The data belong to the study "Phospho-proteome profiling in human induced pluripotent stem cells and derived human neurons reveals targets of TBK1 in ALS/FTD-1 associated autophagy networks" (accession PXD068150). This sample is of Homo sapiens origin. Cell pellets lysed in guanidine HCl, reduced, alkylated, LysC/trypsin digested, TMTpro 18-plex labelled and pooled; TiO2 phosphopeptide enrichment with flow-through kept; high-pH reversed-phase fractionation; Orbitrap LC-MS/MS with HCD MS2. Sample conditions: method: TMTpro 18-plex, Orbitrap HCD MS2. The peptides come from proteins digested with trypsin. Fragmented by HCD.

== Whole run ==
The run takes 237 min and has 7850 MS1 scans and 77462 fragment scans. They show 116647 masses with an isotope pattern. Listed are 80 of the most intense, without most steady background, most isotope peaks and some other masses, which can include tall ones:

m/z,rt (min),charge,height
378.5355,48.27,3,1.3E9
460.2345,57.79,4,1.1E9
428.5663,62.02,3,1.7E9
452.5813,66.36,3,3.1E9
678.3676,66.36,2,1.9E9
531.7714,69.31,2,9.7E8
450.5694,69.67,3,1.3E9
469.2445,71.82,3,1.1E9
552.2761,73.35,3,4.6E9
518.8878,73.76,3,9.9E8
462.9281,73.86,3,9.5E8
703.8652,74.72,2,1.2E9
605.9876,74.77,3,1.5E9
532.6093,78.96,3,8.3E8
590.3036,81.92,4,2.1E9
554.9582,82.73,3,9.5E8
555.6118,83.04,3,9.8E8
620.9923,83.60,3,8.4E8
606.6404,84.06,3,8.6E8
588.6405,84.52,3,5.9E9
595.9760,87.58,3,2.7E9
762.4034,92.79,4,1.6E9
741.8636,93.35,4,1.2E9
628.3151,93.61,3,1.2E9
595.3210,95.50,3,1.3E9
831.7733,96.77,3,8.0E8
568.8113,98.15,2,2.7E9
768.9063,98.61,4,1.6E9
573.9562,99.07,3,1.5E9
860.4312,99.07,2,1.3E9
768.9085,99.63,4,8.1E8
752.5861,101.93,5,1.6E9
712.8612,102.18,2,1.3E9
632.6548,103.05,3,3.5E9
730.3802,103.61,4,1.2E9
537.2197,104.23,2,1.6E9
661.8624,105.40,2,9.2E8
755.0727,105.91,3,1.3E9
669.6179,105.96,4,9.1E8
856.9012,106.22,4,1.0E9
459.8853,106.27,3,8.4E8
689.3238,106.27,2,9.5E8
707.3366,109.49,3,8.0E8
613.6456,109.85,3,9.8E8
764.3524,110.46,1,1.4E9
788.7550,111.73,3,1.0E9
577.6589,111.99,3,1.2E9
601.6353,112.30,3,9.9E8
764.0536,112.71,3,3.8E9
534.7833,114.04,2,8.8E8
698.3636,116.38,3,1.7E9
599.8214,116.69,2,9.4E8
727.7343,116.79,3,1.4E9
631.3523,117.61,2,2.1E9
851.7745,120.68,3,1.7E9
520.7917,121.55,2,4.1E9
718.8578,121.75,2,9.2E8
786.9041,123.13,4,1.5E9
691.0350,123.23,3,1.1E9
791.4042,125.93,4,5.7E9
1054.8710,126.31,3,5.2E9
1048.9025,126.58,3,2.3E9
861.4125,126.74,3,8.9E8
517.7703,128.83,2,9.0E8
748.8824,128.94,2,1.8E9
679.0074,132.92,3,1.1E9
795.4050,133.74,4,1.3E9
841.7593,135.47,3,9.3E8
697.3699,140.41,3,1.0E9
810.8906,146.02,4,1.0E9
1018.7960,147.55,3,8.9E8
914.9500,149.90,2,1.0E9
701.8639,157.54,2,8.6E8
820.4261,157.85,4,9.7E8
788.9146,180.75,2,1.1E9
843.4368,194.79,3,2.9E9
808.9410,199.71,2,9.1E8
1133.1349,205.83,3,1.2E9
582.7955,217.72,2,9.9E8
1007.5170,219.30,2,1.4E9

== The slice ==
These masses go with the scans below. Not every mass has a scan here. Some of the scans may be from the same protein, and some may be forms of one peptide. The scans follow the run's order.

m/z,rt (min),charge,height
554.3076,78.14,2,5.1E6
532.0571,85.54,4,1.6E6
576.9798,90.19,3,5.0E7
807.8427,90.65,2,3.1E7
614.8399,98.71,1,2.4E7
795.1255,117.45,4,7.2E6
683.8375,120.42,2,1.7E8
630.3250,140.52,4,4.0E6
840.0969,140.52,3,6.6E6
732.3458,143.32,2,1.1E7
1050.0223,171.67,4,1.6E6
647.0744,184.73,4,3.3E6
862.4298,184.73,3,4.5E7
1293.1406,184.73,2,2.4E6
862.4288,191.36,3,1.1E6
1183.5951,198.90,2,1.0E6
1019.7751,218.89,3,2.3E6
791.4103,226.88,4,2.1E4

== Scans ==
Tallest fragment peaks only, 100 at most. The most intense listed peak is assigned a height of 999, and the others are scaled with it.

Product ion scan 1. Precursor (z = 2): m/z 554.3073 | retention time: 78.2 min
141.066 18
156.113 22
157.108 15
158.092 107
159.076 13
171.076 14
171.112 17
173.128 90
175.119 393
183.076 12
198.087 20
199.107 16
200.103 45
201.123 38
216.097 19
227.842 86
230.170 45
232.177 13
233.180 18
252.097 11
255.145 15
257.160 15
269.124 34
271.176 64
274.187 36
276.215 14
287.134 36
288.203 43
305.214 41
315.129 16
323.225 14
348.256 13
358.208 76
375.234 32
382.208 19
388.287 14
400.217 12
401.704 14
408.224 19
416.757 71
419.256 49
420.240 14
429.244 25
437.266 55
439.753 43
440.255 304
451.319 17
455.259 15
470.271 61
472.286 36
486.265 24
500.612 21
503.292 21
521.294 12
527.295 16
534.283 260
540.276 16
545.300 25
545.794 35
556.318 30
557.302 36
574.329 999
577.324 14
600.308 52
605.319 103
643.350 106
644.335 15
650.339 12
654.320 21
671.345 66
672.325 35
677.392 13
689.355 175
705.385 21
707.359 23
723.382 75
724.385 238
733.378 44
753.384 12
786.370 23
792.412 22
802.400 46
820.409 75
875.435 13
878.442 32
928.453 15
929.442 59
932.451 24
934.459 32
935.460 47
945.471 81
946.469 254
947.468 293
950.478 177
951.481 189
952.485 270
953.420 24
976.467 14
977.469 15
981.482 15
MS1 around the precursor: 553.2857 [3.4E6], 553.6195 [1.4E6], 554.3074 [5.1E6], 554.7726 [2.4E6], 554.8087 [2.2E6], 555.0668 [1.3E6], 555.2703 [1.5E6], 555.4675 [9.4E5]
Fragment annotation:
- y5, 574.329
- y1, 175.119
- b2, 534.283
- y6, 689.355
- y1-NH3, 158.092
- b3, 605.319
- int(SI-CO), 173.128
- y3-NH3, 358.208
- b5, 820.409
- y6-H2O, 671.345
- y2-NH3, 271.176
- b1, 419.256
- b5-H2O, 802.400
- int(AQ), 200.103
- b4, 733.378
- y2, 288.203
- tag ion, 305.214
- int(SI), 201.123
- int(AQS), 287.134
- y5-NH3, 557.302
- precursor-NH3++, 545.794
- y6-NH3, 672.325
- int(AQS-H2O), 269.124
- y3, 375.234
- y5-H2O, 556.318
- precursor-H2O++, 545.300
- y4-NH3, 486.265
- a5, 792.412
- a4, 705.385
- y4, 503.292
- int(QS-H2O), 198.087
- int(QS), 216.097
- int(N[+0.9840]AQ), 315.129
- y1-H2O, 157.108
- a3, 577.324
- int(AQSI), 400.217
First choice: [+304.2071]-NN[+0.9840]AQSIR
Assignment confidence: 0.99
From: Guanine nucleotide-binding protein-like 3 (GNL3, Q9BVP2)

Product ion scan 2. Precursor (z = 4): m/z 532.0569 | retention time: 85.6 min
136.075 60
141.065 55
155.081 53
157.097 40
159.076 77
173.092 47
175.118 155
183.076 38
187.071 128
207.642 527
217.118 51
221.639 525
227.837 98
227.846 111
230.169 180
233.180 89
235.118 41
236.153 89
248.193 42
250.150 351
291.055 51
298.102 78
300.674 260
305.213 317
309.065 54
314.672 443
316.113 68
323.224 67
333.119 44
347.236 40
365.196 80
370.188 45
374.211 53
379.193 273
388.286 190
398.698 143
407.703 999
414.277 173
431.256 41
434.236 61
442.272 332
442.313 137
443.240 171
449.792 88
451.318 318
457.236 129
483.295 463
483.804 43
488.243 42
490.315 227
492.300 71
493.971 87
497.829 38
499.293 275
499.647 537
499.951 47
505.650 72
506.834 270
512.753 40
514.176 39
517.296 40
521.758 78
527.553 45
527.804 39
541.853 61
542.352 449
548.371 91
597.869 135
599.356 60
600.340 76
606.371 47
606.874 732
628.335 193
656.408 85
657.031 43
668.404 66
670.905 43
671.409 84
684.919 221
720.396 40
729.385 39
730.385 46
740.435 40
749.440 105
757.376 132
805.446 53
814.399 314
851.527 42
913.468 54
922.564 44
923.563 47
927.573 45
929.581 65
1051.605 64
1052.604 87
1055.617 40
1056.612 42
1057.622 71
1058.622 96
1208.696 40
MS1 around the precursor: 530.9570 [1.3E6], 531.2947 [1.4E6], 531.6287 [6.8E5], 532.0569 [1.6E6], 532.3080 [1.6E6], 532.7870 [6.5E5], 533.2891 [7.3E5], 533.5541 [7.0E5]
Fragment annotation:
- b5++, 407.703
- y5++, 606.874
- b1++, 221.639
- y4++, 542.352
- b3++, 314.672
- b2++, 250.150
- b1, 442.272
- y1, 451.318
- tag ion, 305.213
- b5, 814.399
- b2, 499.293
- b4++, 379.193
- y3++, 506.834
- y7++, 684.919
- b3, 628.335
- a1, 414.277
- b5-H2O++, 398.698
- y2++, 442.313
- y5-H2O++, 597.869
- b4, 757.376
- b6++, 457.236
- int(GE), 187.071
- y8++, 749.440
- y6++, 656.408
- b7++, 521.758
- int(GEE-H2O), 298.102
- int(GE-CO), 159.076
- a3, 600.340
- int(GEE), 316.113
- b6, 913.468
- y9-NH3++, 805.446
- b4-H2O++, 370.188
- precursor-H2O++++, 527.553
- b7-H2O++, 512.753
- y8-H2O++, 740.435
- int(GV), 157.097
- a4, 729.385
- precursor-NH3++++, 527.804
- y3-H2O++, 497.829
First choice: [+304.2071]-HGEEGVEAEK[+304.2071]K[+304.2071]
Assignment confidence: 0.99
From: Damage-control phosphatase ARMT1 (ARMT1, Q9H993)

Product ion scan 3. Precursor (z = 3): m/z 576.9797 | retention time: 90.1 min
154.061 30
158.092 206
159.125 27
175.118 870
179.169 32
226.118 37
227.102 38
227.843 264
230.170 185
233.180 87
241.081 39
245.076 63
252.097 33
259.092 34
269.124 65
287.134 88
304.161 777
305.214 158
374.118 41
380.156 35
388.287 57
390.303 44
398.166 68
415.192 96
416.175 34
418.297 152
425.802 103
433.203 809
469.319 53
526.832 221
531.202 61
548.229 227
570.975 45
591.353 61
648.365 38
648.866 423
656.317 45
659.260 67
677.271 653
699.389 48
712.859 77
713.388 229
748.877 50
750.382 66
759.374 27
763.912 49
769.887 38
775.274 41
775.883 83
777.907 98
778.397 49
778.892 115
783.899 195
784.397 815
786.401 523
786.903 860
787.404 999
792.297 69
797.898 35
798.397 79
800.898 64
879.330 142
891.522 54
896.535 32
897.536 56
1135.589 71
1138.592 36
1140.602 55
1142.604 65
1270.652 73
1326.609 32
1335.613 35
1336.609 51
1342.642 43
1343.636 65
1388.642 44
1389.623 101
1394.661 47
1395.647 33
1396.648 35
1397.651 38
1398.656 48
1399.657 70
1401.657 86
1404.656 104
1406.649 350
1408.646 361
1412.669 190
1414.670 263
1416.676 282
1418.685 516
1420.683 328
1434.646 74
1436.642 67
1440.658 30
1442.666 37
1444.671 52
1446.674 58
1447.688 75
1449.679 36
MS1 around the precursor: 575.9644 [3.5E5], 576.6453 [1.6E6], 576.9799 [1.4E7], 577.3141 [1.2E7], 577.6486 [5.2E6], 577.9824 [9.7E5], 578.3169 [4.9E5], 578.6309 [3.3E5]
Fragment annotation:
- y1, 175.118
- y3, 433.203
- y2, 304.161
- y5, 677.271
- b6++, 648.866
- b7++, 713.388
- y4, 548.229
- b4++, 526.832
- y1-NH3, 158.092
- tag ion, 305.214
- b1, 418.297
- y7, 879.330
- b2++, 425.802
- b8++, 777.907
- y3-H2O, 415.192
- y2-NH3, 287.134
- y6, 792.297
- y5-H2O, 659.260
- y4-NH3, 531.202
- b5++, 591.353
- b3++, 469.319
- precursor-H2O+++, 570.975
- y8++, 656.317
- a1, 390.303
- int(EDE), 374.118
- y6-NH3, 775.274
- y3-NH3, 416.175
First choice: [+304.2071]-LK[+304.2071]SDEDEER
Assignment confidence: 0.99
From: Peptidyl-prolyl cis-trans isomerase FKBP10 (FKBP10, Q96AY3)

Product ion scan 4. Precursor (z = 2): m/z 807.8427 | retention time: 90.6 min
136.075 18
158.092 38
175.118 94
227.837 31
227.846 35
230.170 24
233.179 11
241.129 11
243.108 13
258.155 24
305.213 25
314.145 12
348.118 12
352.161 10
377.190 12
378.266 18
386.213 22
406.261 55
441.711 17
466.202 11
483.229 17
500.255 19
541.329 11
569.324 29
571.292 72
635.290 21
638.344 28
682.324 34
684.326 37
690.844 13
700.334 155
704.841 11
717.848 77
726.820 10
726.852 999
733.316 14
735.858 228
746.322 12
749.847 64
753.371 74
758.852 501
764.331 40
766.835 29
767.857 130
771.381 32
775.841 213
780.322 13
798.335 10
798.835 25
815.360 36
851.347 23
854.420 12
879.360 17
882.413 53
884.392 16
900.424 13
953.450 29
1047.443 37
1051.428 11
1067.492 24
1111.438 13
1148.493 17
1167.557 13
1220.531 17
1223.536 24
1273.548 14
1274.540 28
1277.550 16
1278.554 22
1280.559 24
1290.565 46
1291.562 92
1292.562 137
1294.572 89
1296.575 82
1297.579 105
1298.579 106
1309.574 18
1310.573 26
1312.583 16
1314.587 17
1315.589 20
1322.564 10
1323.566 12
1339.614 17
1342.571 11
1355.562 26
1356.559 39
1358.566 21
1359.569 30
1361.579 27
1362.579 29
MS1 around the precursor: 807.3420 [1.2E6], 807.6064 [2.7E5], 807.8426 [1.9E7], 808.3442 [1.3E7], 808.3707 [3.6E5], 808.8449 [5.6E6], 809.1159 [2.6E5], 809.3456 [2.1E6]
Fragment annotation:
- precursor-H3PO4++, 758.852
- precursor-CH4SO++, 775.841
- y6-CH4SO, 700.334
- y1, 175.118
- b4-H3PO4, 753.371
- y5-CH4SO, 571.292
- b1, 406.261
- b5-H3PO4, 882.413
- y6, 764.331
- y1-NH3, 158.092
- y7-CH4SO, 815.360
- b2, 569.324
- b6-H3PO4, 953.450
- b3-H3PO4, 638.344
- tag ion, 305.213
- precursor-H2O++, 798.835
- y2-CH4SO, 258.155
- b7-H3PO4, 1067.492
- b4, 851.347
- y3-CH4SO, 386.213
- y5, 635.290
- y4-CH4SO, 500.255
- imm Y, 136.075
- a1, 378.266
- y7, 879.360
- y9-H3PO4, 1111.438
- int(ANQ), 314.145
- y6-H2O, 746.322
- b6, 1051.428
- a2, 541.329
First choice: [+304.2071]-TYS[+79.9663]DEANQM[+15.9949]R
Assignment confidence: 0.99
From: Rab11 family-interacting protein 5 (RAB11FIP5, Q9BXF6)

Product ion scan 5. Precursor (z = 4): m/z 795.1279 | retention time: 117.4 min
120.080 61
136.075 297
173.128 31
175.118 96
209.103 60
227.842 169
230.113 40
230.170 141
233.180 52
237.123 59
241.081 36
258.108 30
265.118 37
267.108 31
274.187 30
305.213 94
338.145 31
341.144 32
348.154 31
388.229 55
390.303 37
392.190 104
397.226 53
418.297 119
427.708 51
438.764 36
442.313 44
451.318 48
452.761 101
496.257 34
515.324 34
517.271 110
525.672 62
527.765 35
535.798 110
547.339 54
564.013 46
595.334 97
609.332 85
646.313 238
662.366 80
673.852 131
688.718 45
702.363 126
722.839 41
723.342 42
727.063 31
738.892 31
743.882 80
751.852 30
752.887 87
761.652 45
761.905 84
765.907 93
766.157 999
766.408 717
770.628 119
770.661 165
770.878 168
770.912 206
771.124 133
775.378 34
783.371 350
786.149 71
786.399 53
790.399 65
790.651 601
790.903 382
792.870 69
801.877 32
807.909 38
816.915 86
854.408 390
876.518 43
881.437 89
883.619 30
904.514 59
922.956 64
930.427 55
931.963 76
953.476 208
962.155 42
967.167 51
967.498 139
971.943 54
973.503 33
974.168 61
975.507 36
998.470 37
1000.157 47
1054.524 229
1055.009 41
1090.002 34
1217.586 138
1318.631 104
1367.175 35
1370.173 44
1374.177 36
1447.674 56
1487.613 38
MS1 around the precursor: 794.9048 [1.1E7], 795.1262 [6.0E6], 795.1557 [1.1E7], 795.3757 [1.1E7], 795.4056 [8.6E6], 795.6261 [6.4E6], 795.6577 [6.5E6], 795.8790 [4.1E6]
Fragment annotation:
- y7, 854.408
- y6, 783.371
- imm Y, 136.075
- y5, 646.313
- y9, 1054.524
- y8, 953.476
- precursor-H3PO4++++ isotope, 770.878
- y10, 1217.586
- precursor-H3PO4++++ 2nd isotope, 771.124
- b10-H3PO4++, 673.852
- b11-H3PO4++, 702.363
- precursor-H3PO4++++, 770.628
- y4, 517.271
- b8-H3PO4++, 535.798
- y11, 1318.631
- y6++, 392.190
- b6++, 452.761
- y1, 175.118
- tag ion, 305.213
- b14-H3PO4++, 881.437
- b12-H3PO4++, 752.887
- b13-H3PO4++, 816.915
- b9-H3PO4++, 609.332
- b15-H3PO4++, 931.963
- b12-H2O++, 792.870
- imm F, 120.080
- b6, 904.514
- y12, 1447.674
- y3, 388.229
- b14++, 930.427
- b15-H2O++, 971.943
- y7++, 427.708
- a6, 876.518
- b10++ isotope, 723.342
- b10++, 722.839
- y9++, 527.765
- b2-NH3, 515.324
- b12++, 801.877
- int(AHE), 338.145
- y2, 274.187
First choice: [+304.2071]-RAPSTSPS[+79.9663]FEGTQETYTVAHEENVR
Assignment confidence: 0.95
From: MAPK regulated corepressor interacting protein 2 (MCRIP2, Q9BUT9)

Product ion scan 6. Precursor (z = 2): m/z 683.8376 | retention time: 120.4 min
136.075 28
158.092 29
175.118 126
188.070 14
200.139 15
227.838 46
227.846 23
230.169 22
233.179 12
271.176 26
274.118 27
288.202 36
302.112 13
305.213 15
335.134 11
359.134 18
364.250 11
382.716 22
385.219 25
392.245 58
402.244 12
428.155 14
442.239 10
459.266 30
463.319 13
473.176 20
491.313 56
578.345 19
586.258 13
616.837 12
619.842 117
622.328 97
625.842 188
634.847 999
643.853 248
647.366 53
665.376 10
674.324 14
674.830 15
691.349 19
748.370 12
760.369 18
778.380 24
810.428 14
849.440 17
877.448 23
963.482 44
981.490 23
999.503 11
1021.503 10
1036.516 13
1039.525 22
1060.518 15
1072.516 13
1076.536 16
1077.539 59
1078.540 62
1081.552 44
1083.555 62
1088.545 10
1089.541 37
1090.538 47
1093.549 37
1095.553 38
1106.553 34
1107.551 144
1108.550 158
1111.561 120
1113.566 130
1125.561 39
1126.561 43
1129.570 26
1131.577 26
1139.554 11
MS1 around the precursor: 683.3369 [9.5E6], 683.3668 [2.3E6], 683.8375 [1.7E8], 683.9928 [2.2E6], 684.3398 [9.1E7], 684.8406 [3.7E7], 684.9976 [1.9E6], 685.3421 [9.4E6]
Fragment annotation:
- precursor-H3PO4++, 634.847
- y1, 175.118
- y5, 622.328
- b1, 392.245
- b2, 491.313
- b4-H3PO4, 647.366
- y2, 288.202
- y4, 459.266
- y1-NH3, 158.092
- imm Y, 136.075
- y2-NH3, 271.176
- y3-NH3, 385.219
- y7-H3PO4, 778.380
- b7-H3PO4, 981.490
- y8-H3PO4, 877.448
- y6-H3PO4, 691.349
- b3, 578.345
- tag ion, 305.213
- precursor-H2O++, 674.830
- b5-H3PO4, 810.428
- a2, 463.319
- y3, 402.244
- int(YGN), 335.134
- a1, 364.250
- y4-NH3, 442.239
First choice: [+304.2071]-SVSS[+79.9663]YGNIR
Assignment confidence: 0.98
From: Regulatory-associated protein of mTOR (RPTOR, Q8N122)

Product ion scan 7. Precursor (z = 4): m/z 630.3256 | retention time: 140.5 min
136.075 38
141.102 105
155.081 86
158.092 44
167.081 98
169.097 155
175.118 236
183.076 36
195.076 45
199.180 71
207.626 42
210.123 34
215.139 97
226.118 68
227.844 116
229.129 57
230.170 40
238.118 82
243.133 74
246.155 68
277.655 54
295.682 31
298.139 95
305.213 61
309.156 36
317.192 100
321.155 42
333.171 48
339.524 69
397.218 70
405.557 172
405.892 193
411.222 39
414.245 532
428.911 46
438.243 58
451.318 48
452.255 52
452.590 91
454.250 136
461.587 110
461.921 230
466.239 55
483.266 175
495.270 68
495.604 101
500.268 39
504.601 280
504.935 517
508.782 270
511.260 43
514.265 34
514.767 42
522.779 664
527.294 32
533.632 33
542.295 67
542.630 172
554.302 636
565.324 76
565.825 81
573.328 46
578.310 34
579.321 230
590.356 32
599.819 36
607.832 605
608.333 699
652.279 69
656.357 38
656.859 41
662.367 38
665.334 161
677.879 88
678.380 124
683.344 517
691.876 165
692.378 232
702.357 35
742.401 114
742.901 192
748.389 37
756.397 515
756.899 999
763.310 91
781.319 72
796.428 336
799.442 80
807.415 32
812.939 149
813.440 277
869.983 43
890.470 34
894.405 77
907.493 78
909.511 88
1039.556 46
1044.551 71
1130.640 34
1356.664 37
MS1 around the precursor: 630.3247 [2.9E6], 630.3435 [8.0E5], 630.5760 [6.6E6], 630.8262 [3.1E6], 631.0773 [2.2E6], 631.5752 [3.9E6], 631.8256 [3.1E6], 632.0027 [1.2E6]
Fragment annotation:
- b8++ isotope, 608.333
- b6++, 522.779
- y6-H3PO4, 554.302
- b8++, 607.832
- y4, 414.245
- y7-H3PO4, 683.344
- b11++, 756.397
- y8-H3PO4, 796.428
- b11+++, 504.601
- b12++ isotope, 813.440
- y1, 175.118
- b10++ isotope, 692.378
- b7++, 579.321
- b8+++ isotope, 405.892
- y5-H3PO4, 483.266
- b8+++, 405.557
- b10++, 691.876
- int(PA), 169.097
- b12++, 812.939
- b5++, 454.250
- b10+++, 461.587
- int(PA-CO), 141.102
- y3, 317.192
- int(EL-CO), 215.139
- int(PAE), 298.139
- y7-H2O, 763.310
- y9-H3PO4, 909.511
- int(GP), 155.081
- b5, 907.493
- y8, 894.405
- int(EL), 243.133
- y7, 781.319
- b6, 1044.551
- y4-NH3, 397.218
- y6, 652.279
- y2, 246.155
- int(GPA), 226.118
- b12+++, 542.295
- tag ion, 305.213
- y2-NH3, 229.129
- y6-H3PO4++, 277.655
- b2-NH3, 573.328
- y1-NH3, 158.092
- y4++, 207.626
- b6-NH3++ isotope, 514.767
- b9++ isotope, 656.859
- int(PAEL), 411.222
- b9++, 656.357
- imm Y, 136.075
- b6-NH3++, 514.265
- b5-NH3, 890.470
- b2, 590.356
- b2++, 295.682
First choice: [+304.2071]-REPYGHLGPAELLEAS[+79.9663]PAAR
Assignment confidence: 0.99
From: Ribosomal oxygenase 1 (RIOX1, Q9H6W3)

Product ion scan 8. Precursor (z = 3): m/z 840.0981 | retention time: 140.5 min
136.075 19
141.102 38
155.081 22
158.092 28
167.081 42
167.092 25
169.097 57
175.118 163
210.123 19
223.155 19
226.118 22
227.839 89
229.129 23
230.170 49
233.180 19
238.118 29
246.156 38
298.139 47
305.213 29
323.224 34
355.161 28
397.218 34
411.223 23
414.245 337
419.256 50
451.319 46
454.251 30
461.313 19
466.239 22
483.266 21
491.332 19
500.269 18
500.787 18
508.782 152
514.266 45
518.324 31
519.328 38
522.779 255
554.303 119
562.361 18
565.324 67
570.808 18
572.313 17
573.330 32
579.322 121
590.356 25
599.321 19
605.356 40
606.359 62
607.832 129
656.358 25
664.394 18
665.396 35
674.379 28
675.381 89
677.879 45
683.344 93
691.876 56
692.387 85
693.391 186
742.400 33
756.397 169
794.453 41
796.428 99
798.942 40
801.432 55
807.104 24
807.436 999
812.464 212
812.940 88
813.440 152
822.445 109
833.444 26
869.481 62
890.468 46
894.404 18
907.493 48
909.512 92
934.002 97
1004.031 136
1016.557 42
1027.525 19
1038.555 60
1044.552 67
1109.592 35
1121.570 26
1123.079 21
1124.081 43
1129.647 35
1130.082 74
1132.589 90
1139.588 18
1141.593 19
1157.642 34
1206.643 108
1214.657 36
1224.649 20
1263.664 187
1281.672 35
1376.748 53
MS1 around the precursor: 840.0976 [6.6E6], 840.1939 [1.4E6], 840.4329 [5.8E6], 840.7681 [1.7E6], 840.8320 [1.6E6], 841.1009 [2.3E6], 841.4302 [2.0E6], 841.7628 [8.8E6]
The same neutral mass as scan 7, at another charge and at about the same time. Shared peaks include scan 7's b9++, b10++, b11++, b12++, y1, y2, y4 and y8.
Fragment annotation:
- precursor-H3PO4+++, 807.436
- y4, 414.245
- b6++, 522.779
- y13-H3PO4, 1263.664
- b11++, 756.397
- y1, 175.118
- b12++ isotope, 813.440
- b16-H3PO4++, 1004.031
- b8++, 607.832
- b7++, 579.322
- y6-H3PO4, 554.303
- y12-H3PO4, 1206.643
- y8-H3PO4, 796.428
- b14++, 934.002
- y7-H3PO4, 683.344
- y9-H3PO4, 909.512
- b12++, 812.940
- b6, 1044.552
- b13++, 869.481
- y10-H3PO4, 1038.555
- int(PA), 169.097
- b10++, 691.876
- y14-H3PO4, 1376.748
- b5, 907.493
- int(PAE), 298.139
- b5-NH3, 890.468
- b6-NH3++, 514.266
- a6, 1016.557
- int(PA-CO), 141.102
- y2, 246.156
- b8, 1214.657
- y11-H3PO4, 1109.592
- a7, 1129.647
- y4-NH3, 397.218
- b7, 1157.642
- b2-NH3, 573.330
- b5++, 454.251
- tag ion, 305.213
- int(GPAE), 355.161
- y1-NH3, 158.092
- b4-NH3, 833.444
- b2, 590.356
- b9++, 656.358
- y2-NH3, 229.129
- int(PAEL), 411.223
- int(GP), 155.081
- int(GPA), 226.118
- y5-H3PO4, 483.266
- b8-NH3++, 599.321
- b6-NH3, 1027.525
- b1, 461.313
- imm Y, 136.075
- a2, 562.361
- y8, 894.404
- b7-NH3++, 570.808
First choice: [+304.2071]-REPYGHLGPAELLEAS[+79.9663]PAAR
Assignment confidence: 0.99
From: Ribosomal oxygenase 1 (RIOX1, Q9H6W3)

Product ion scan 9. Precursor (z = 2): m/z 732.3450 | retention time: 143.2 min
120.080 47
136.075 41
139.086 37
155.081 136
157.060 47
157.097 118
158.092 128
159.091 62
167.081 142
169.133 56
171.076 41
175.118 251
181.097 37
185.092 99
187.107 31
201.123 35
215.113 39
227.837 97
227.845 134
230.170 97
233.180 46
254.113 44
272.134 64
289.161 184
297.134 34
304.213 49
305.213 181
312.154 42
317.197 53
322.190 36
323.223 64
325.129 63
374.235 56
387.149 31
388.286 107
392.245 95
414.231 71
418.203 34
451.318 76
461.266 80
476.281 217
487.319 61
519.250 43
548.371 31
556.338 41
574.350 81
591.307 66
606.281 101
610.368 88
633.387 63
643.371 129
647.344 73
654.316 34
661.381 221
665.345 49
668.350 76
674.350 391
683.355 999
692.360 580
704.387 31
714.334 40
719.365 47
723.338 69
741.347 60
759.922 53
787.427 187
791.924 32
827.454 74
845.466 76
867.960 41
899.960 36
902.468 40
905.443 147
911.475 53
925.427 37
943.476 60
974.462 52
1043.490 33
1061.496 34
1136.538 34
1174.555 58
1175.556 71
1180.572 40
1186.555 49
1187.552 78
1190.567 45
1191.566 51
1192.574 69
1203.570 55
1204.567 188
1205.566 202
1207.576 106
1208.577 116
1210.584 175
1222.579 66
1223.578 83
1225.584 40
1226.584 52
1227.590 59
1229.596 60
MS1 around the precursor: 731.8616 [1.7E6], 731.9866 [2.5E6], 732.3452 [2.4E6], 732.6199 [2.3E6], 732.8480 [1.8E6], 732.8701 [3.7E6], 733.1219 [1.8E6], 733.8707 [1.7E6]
Fragment annotation:
- precursor-H3PO4++, 683.355
- y1, 175.118
- y3, 289.161
- tag ion, 305.213
- y8, 905.443
- y1-NH3, 158.092
- y6, 606.281
- b1, 392.245
- b2-H3PO4, 461.266
- b3-H3PO4, 647.344
- precursor-H2O++, 723.338
- y3-NH3, 272.134
- imm W, 159.091
- y9-H3PO4, 974.462
- y7, 719.365
- y5, 519.250
- y2-NH3, 215.113
- y4, 418.203
First choice: [+304.2071]-SS[+79.9663]WLSTEGGR
Assignment confidence: 0.98
From: Rab11 family-interacting protein 5 (RAB11FIP5, Q9BXF6)

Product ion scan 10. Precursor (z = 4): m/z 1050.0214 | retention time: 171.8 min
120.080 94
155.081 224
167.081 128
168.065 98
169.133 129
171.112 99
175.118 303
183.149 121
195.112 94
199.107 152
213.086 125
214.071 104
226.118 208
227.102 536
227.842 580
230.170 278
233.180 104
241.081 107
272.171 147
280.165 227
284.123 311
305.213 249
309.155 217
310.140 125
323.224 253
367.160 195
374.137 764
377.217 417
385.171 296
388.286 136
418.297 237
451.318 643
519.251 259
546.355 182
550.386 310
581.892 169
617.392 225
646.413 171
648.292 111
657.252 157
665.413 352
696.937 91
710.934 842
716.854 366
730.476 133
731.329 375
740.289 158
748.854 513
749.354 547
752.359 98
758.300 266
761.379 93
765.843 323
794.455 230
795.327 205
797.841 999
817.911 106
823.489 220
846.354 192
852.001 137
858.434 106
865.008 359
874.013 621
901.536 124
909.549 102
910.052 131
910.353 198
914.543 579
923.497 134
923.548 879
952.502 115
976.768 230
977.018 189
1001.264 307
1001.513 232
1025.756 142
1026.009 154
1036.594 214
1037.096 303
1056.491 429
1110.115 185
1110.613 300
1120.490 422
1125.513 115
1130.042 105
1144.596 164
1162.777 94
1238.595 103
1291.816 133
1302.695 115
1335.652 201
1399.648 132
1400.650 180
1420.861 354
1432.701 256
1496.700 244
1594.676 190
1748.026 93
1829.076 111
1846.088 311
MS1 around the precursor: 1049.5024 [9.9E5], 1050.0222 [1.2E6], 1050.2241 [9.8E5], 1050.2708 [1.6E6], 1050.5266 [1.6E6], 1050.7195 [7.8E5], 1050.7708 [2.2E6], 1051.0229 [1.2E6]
Fragment annotation:
- y13++, 797.841
- b11++, 923.548
- b7++, 710.934
- int(PEM[+15.9949]), 374.137
- b10++, 874.013
- b11-H2O++, 914.543
- y13-H3PO4++ isotope, 749.354
- y13-H3PO4++, 748.854
- y9-CH4SO, 1056.491
- y9, 1120.490
- y6-CH4SO, 731.329
- b10-H2O++, 865.008
- b7, 1420.861
- y13-CH4SO++, 765.843
- b11, 1846.088
- int(PGE), 284.123
- y1, 175.118
- b13++ isotope, 1037.096
- b14++ isotope, 1110.613
- int(PGET), 385.171
- y4, 519.251
- tag ion, 305.213
- y13-H3PO4, 1496.700
- b1, 418.297
- b3, 617.392
- b9++, 823.489
- b13++, 1036.594
- y6, 795.327
- y7, 910.353
- y7-CH4SO, 846.354
- y13, 1594.676
- b14++, 1110.115
- b2, 546.355
- y12-H3PO4 isotope, 1400.650
- b6++, 646.413
- b5++, 581.892
- int(PEM[+15.9949]PGE), 657.252
- b6, 1291.816
- b4, 730.476
- y12-H3PO4, 1399.648
- b11-NH3, 1829.076
- y5, 648.292
- b5, 1162.777
First choice: [+304.2071]-LQALK[+304.2071]EEPQTVPEM[+15.9949]PGETPPLS[+79.9663]PIDM[+15.9949]ESQER
Assignment confidence: 0.99
From: Transcription factor Jun (JUN, P05412)

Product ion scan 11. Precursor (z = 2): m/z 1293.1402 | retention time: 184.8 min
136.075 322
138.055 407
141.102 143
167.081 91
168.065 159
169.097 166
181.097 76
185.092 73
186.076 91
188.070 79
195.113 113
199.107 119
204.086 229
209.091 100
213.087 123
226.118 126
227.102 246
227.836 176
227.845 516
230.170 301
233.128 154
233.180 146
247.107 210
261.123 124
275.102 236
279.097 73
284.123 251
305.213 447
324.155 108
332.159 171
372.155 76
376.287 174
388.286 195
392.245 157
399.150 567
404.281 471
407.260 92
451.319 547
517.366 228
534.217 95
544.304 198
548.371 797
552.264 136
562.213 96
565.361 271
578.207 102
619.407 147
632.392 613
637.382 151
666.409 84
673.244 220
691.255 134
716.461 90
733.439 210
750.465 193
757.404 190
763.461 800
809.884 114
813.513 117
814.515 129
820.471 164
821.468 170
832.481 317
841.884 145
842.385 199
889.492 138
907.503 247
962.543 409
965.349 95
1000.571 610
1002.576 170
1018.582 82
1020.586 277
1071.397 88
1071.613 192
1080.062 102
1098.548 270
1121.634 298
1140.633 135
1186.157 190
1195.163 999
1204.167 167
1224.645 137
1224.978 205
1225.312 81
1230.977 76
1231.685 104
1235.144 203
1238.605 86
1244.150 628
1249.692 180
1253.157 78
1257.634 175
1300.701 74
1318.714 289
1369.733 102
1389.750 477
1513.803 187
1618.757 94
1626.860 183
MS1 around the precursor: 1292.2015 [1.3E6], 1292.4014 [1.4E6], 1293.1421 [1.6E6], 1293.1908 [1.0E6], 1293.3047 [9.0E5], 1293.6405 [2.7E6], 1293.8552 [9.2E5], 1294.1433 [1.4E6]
Fragment annotation:
- y4, 763.461
- precursor-H3PO4++, 1244.150
- b3, 632.392
- y7-H3PO4, 1000.571
- y1, 451.319
- b11-H3PO4, 1389.750
- b1, 404.281
- tag ion, 305.213
- y5-H3PO4, 832.481
- b8, 1121.634
- b10-H3PO4, 1318.714
- b7, 1020.586
- y2, 565.361
- y7, 1098.548
- b6, 907.503
- b2, 517.366
- b4, 733.439
- y8-H3PO4, 1071.613
- b9, 1249.692
- a1, 376.287
- b7-H2O, 1002.576
- b5 isotope, 821.468
- b5, 820.471
- b6-H2O, 889.492
- b9-H2O, 1231.685
- y9-H3PO4, 1238.605
- y3, 666.409
First choice: [+304.2071]-VLDTSSLTQS[+79.9663]APAS[+79.9663]PTNK[+304.2071]
Assignment confidence: 0.99
From: Regulatory-associated protein of mTOR (RPTOR, Q8N122)

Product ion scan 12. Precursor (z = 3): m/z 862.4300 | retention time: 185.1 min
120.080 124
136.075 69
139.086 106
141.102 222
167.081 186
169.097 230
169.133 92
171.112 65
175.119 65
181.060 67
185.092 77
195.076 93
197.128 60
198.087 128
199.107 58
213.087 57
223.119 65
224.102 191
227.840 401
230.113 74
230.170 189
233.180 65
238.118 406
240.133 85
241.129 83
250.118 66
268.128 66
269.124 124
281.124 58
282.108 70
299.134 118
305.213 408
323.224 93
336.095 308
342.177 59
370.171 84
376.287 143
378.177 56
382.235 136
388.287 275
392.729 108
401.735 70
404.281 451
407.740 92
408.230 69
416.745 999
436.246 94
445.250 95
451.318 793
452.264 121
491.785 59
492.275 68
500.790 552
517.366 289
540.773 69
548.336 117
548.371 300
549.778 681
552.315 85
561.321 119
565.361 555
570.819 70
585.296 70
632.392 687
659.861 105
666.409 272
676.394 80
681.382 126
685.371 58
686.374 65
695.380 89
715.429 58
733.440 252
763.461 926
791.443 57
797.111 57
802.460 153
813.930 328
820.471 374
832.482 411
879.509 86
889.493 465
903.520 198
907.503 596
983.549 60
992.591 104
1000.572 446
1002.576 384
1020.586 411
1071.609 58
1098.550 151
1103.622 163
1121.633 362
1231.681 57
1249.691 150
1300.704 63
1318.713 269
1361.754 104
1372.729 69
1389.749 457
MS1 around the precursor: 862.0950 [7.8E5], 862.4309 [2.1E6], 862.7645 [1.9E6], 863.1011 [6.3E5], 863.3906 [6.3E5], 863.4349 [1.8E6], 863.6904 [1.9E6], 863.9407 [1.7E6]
Same neutral mass as scan 11, at another charge and at about the same time. Shared peaks include scan 11's b7, b8, b9, y1, y2, y3, y4 and y7.
Fragment annotation:
- y5-H3PO4++, 416.745
- y4, 763.461
- y1, 451.318
- b3, 632.392
- y7++, 549.778
- b6, 907.503
- y2, 565.361
- y7-H3PO4++, 500.790
- b6-H2O, 889.493
- b11-H3PO4, 1389.749
- b1, 404.281
- y7-H3PO4, 1000.572
- b7, 1020.586
- y5-H3PO4, 832.482
- tag ion, 305.213
- b7-H2O, 1002.576
- b5, 820.471
- b8, 1121.633
- int(S[+79.9663]AP), 336.095
- b2, 517.366
- y3, 666.409
- b10-H3PO4, 1318.713
- b4, 733.440
- int(AP), 169.097
- int(AP-CO), 141.102
- y6-H3PO4, 903.520
- b8-H2O, 1103.622
- b5-H2O, 802.460
- y7, 1098.550
- b9, 1249.691
- a1, 376.287
- y4++, 382.235
- y6-H3PO4++, 452.264
- y2-NH3, 548.336
- a7, 992.591
- a6, 879.509
- int(APA), 240.133
- int(TQ), 230.113
- y8++, 585.296
- y7-H2O++, 540.773
- int(PT-CO), 171.112
- b4-H2O, 715.429
- int(PT), 199.107
- y8-H3PO4, 1071.609
- b9-H2O, 1231.681
First choice: [+304.2071]-VLDTSSLTQS[+79.9663]APAS[+79.9663]PTNK[+304.2071]
Assignment confidence: 0.99
From: Regulatory-associated protein of mTOR (RPTOR, Q8N122)

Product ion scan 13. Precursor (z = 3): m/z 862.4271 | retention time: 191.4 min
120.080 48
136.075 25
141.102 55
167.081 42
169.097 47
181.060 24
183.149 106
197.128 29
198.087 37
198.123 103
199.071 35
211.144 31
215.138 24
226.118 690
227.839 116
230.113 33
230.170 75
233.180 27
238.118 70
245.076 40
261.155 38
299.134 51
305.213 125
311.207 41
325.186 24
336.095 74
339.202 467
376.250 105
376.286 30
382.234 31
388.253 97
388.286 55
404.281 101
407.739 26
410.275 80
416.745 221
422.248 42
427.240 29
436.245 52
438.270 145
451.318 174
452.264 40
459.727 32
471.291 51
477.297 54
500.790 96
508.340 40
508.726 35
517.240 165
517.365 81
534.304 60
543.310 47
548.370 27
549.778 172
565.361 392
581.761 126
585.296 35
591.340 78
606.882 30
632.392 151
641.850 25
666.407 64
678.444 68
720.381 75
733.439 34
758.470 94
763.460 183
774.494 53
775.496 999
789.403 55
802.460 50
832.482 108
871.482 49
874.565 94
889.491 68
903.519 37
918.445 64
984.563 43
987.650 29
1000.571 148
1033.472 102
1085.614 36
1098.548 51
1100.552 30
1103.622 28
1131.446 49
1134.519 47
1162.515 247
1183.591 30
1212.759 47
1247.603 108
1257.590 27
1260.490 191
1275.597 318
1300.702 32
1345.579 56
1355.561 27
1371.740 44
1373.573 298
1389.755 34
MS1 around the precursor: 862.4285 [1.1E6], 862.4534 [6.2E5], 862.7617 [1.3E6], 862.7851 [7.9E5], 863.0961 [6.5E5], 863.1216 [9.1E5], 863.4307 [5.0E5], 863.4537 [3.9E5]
Same neutral mass as scan 11, in a different charge state, but 7 min later. A modification may sit on another residue here, which would move the fragments between the two sites. Recurring here: that scan's b2, b3, b4, y1, y2, y3, y4 and y7.
Fragment annotation:
- y2, 565.361
- y5-H3PO4++, 416.745
- y4, 763.460
- y1, 451.318
- y7++, 549.778
- b3, 632.392
- y7-H3PO4, 1000.571
- tag ion, 305.213
- y5-H3PO4, 832.482
- b1, 404.281
- y7-H3PO4++, 500.790
- b2, 517.365
- int(PAS[+79.9663]), 336.095
- b6-H3PO4, 889.491
- y3, 666.407
- y7, 1098.548
- b5-H3PO4, 802.460
- y6-H3PO4++, 452.264
- y6-H3PO4, 903.519
- y8++, 585.296
- b11-H3PO4, 1389.755
- b4, 733.439
- y4++, 382.234
- a1, 376.286
- b7, 1100.552
- b8-H2O, 1183.591
- b8-H3PO4, 1103.622
First choice: [+304.2071]-VLDTS[+79.9663]SLTQSAPAS[+79.9663]PTNK[+304.2071]
Assignment confidence: 0.65
Not ruled out: [+304.2071]-VLDTSS[+79.9663]LTQSAPAS[+79.9663]PTNK[+304.2071] [0.30]
Positional isomers that this scan does not fully resolve.
From: Regulatory-associated protein of mTOR (RPTOR, Q8N122)

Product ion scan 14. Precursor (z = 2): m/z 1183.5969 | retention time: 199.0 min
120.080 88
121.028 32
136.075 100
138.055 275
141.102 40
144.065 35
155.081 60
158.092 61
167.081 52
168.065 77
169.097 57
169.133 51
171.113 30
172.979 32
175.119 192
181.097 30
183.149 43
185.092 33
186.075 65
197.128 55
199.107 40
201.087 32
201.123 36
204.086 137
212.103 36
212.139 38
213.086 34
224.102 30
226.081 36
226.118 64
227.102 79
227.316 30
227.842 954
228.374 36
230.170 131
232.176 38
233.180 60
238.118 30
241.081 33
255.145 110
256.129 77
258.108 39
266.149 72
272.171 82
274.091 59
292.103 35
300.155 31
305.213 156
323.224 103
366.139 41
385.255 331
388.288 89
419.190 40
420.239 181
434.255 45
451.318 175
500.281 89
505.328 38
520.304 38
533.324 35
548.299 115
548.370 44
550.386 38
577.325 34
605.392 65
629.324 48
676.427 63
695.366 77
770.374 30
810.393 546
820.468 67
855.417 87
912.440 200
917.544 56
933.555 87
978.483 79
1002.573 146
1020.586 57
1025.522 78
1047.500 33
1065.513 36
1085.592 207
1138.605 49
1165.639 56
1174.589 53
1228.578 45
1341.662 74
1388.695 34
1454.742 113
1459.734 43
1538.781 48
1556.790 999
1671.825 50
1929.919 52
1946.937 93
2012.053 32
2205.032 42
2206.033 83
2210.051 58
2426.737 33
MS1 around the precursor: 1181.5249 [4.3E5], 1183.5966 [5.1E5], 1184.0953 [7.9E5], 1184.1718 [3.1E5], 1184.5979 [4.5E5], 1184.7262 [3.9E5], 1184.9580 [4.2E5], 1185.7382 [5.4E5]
Fragment annotation:
- y14, 1556.790
- b4, 810.393
- y3, 385.255
- y8, 912.440
- y1, 175.119
- b1, 420.239
- tag ion, 305.213
- b2, 548.299
- b10, 1454.742
- y2-NH3, 255.145
- imm Y, 136.075
- y17, 1946.937
- y4, 500.281
- imm F, 120.080
- y7, 855.417
- y2, 272.171
- int(PE), 227.102
- b6, 978.483
- y9, 1025.522
- b3, 695.366
- int(PAS), 256.129
- b9, 1341.662
- y1-NH3, 158.092
- int(GP), 155.081
- int(PA), 169.097
- precursor-H2O++, 1174.589
- y17-NH3, 1929.919
- y15, 1671.825
- y10, 1138.605
- y5, 629.324
- y14-H2O, 1538.781
- b8, 1228.578
- y13, 1459.734
- int(PA-CO), 141.102
- int(PE-CO), 199.107
- int(PASY), 419.190
- a2, 520.304
- b7, 1065.513
- y12, 1388.695
- int(DP), 213.086
- int(DP-CO), 185.092
- b7-H2O, 1047.500
- int(IG), 171.113
- int(PAS-H2O), 238.118
First choice: [+304.2071]-DQFDPASYIIGPEEDLPR
Assignment confidence: 0.99
From: GATA zinc finger domain-containing protein 1 (GATAD1, Q8WUU5)

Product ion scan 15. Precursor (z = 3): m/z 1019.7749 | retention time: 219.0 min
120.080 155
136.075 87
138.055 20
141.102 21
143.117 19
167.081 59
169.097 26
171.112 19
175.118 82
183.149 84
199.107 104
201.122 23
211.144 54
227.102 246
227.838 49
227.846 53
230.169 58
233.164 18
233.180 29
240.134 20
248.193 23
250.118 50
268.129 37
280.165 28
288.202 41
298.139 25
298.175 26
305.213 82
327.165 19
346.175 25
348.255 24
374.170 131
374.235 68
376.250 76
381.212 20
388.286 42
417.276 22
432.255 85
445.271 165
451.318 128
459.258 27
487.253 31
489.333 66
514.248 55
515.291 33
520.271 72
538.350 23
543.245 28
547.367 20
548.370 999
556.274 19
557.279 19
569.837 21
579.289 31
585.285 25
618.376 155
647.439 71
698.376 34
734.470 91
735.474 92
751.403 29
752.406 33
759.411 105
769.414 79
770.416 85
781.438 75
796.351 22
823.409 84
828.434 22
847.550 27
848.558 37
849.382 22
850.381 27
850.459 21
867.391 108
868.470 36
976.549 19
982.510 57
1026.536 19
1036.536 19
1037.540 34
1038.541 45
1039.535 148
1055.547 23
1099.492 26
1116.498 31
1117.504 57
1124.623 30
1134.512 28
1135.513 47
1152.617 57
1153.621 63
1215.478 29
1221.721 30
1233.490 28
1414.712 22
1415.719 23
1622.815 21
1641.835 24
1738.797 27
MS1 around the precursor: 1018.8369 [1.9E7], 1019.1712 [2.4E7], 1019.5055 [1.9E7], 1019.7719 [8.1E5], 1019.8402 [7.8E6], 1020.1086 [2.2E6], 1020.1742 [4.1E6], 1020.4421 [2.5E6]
Fragment annotation:
- imm F, 120.080
- b3, 618.376
- b7, 1039.535
- y7-CH4SO, 759.411
- imm Y, 136.075
- y4, 432.255
- y7, 823.409
- tag ion, 305.213
- y1, 175.118
- b1, 376.250
- b4, 781.438
- b2, 489.333
- b8 isotope, 1153.621
- b8, 1152.617
- b6, 982.510
- y2, 288.202
- b5, 868.470
- y5-CH4SO, 515.291
- y5, 579.289
- a8, 1124.623
- a1, 348.255
- b10 isotope, 1415.719
- b10, 1414.712
- b5-H2O, 850.459
First choice: [+304.2071]-ALEYSNGIFDC[+57.0215]QS[+79.9663]PTS[+79.9663]PFM[+15.9949]GSLR
Assignment confidence: 0.65
Not ruled out: [+304.2071]-ALEYSNGIFDC[+57.0215]QSPT[+79.9663]S[+79.9663]PFM[+15.9949]GSLR [0.20]; [+304.2071]-ALEYSNGIFDC[+57.0215]QS[+79.9663]PT[+79.9663]SPFM[+15.9949]GSLR [0.10]
Positional isomers that this scan does not fully resolve.
From: Liprin-beta-1 (PPFIBP1, Q86W92)

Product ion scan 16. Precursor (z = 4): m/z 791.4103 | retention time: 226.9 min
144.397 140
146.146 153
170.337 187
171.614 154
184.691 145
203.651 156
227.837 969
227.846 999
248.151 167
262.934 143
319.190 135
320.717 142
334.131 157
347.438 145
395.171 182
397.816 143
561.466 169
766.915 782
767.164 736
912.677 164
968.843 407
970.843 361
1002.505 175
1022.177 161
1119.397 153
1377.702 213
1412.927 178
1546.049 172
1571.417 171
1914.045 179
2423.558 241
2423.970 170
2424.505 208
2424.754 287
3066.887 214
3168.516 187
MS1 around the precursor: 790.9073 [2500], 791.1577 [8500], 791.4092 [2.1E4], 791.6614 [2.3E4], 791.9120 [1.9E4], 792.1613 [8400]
Fragment annotation: nothing assigned
First choice: no peptide assigned

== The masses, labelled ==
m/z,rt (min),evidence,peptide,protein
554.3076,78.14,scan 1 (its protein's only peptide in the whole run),[+304.2071]-NN[+0.9840]AQSIR,GNL3 (rests on one peptide)
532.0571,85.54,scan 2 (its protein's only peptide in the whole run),[+304.2071]-HGEEGVEAEK[+304.2071]K[+304.2071],ARMT1 (rests on one peptide)
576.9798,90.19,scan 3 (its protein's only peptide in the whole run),[+304.2071]-LK[+304.2071]SDEDEER,FKBP10 (rests on one peptide)
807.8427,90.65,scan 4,[+304.2071]-TYS[+79.9663]DEANQM[+15.9949]R,RAB11FIP5
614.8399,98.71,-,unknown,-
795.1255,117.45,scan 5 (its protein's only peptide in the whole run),[+304.2071]-RAPSTSPS[+79.9663]FEGTQETYTVAHEENVR,MCRIP2 (rests on one peptide)
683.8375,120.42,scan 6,[+304.2071]-SVSS[+79.9663]YGNIR,RPTOR
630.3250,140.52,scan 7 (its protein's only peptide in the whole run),[+304.2071]-REPYGHLGPAELLEAS[+79.9663]PAAR,RIOX1 (rests on one peptide)
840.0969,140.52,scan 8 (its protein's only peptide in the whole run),[+304.2071]-REPYGHLGPAELLEAS[+79.9663]PAAR,RIOX1 (rests on one peptide)
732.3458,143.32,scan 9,[+304.2071]-SS[+79.9663]WLSTEGGR,RAB11FIP5
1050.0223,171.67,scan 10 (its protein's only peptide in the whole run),[+304.2071]-LQALK[+304.2071]EEPQTVPEM[+15.9949]PGETPPLS[+79.9663]PIDM[+15.9949]ESQER,JUN (rests on one peptide)
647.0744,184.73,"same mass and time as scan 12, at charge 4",[+304.2071]-VLDTSSLTQS[+79.9663]APAS[+79.9663]PTNK[+304.2071],RPTOR
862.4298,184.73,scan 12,[+304.2071]-VLDTSSLTQS[+79.9663]APAS[+79.9663]PTNK[+304.2071],RPTOR
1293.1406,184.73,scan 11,[+304.2071]-VLDTSSLTQS[+79.9663]APAS[+79.9663]PTNK[+304.2071],RPTOR
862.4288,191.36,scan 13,[+304.2071]-VLDTS[+79.9663]SLTQSAPAS[+79.9663]PTNK[+304.2071] (site uncertain),RPTOR
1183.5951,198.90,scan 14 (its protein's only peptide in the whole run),[+304.2071]-DQFDPASYIIGPEEDLPR,GATAD1 (rests on one peptide)
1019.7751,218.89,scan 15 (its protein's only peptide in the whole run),[+304.2071]-ALEYSNGIFDC[+57.0215]QS[+79.9663]PTS[+79.9663]PFM[+15.9949]GSLR (site uncertain),PPFIBP1 (rests on one peptide)
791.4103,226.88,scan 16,unknown,-

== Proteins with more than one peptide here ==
- Scans 4 and 9: 2 peptides of Rab11 family-interacting protein 5 (RAB11FIP5, Q9BXF6). These scans cover residues 282-291 and 305-314 of its 653 residues.
- Scans 6, 11, 12 and 13: 2 peptides of Regulatory-associated protein of mTOR (RPTOR, Q8N122). These scans cover residues 719-727 and 850-867 of its 1335 residues.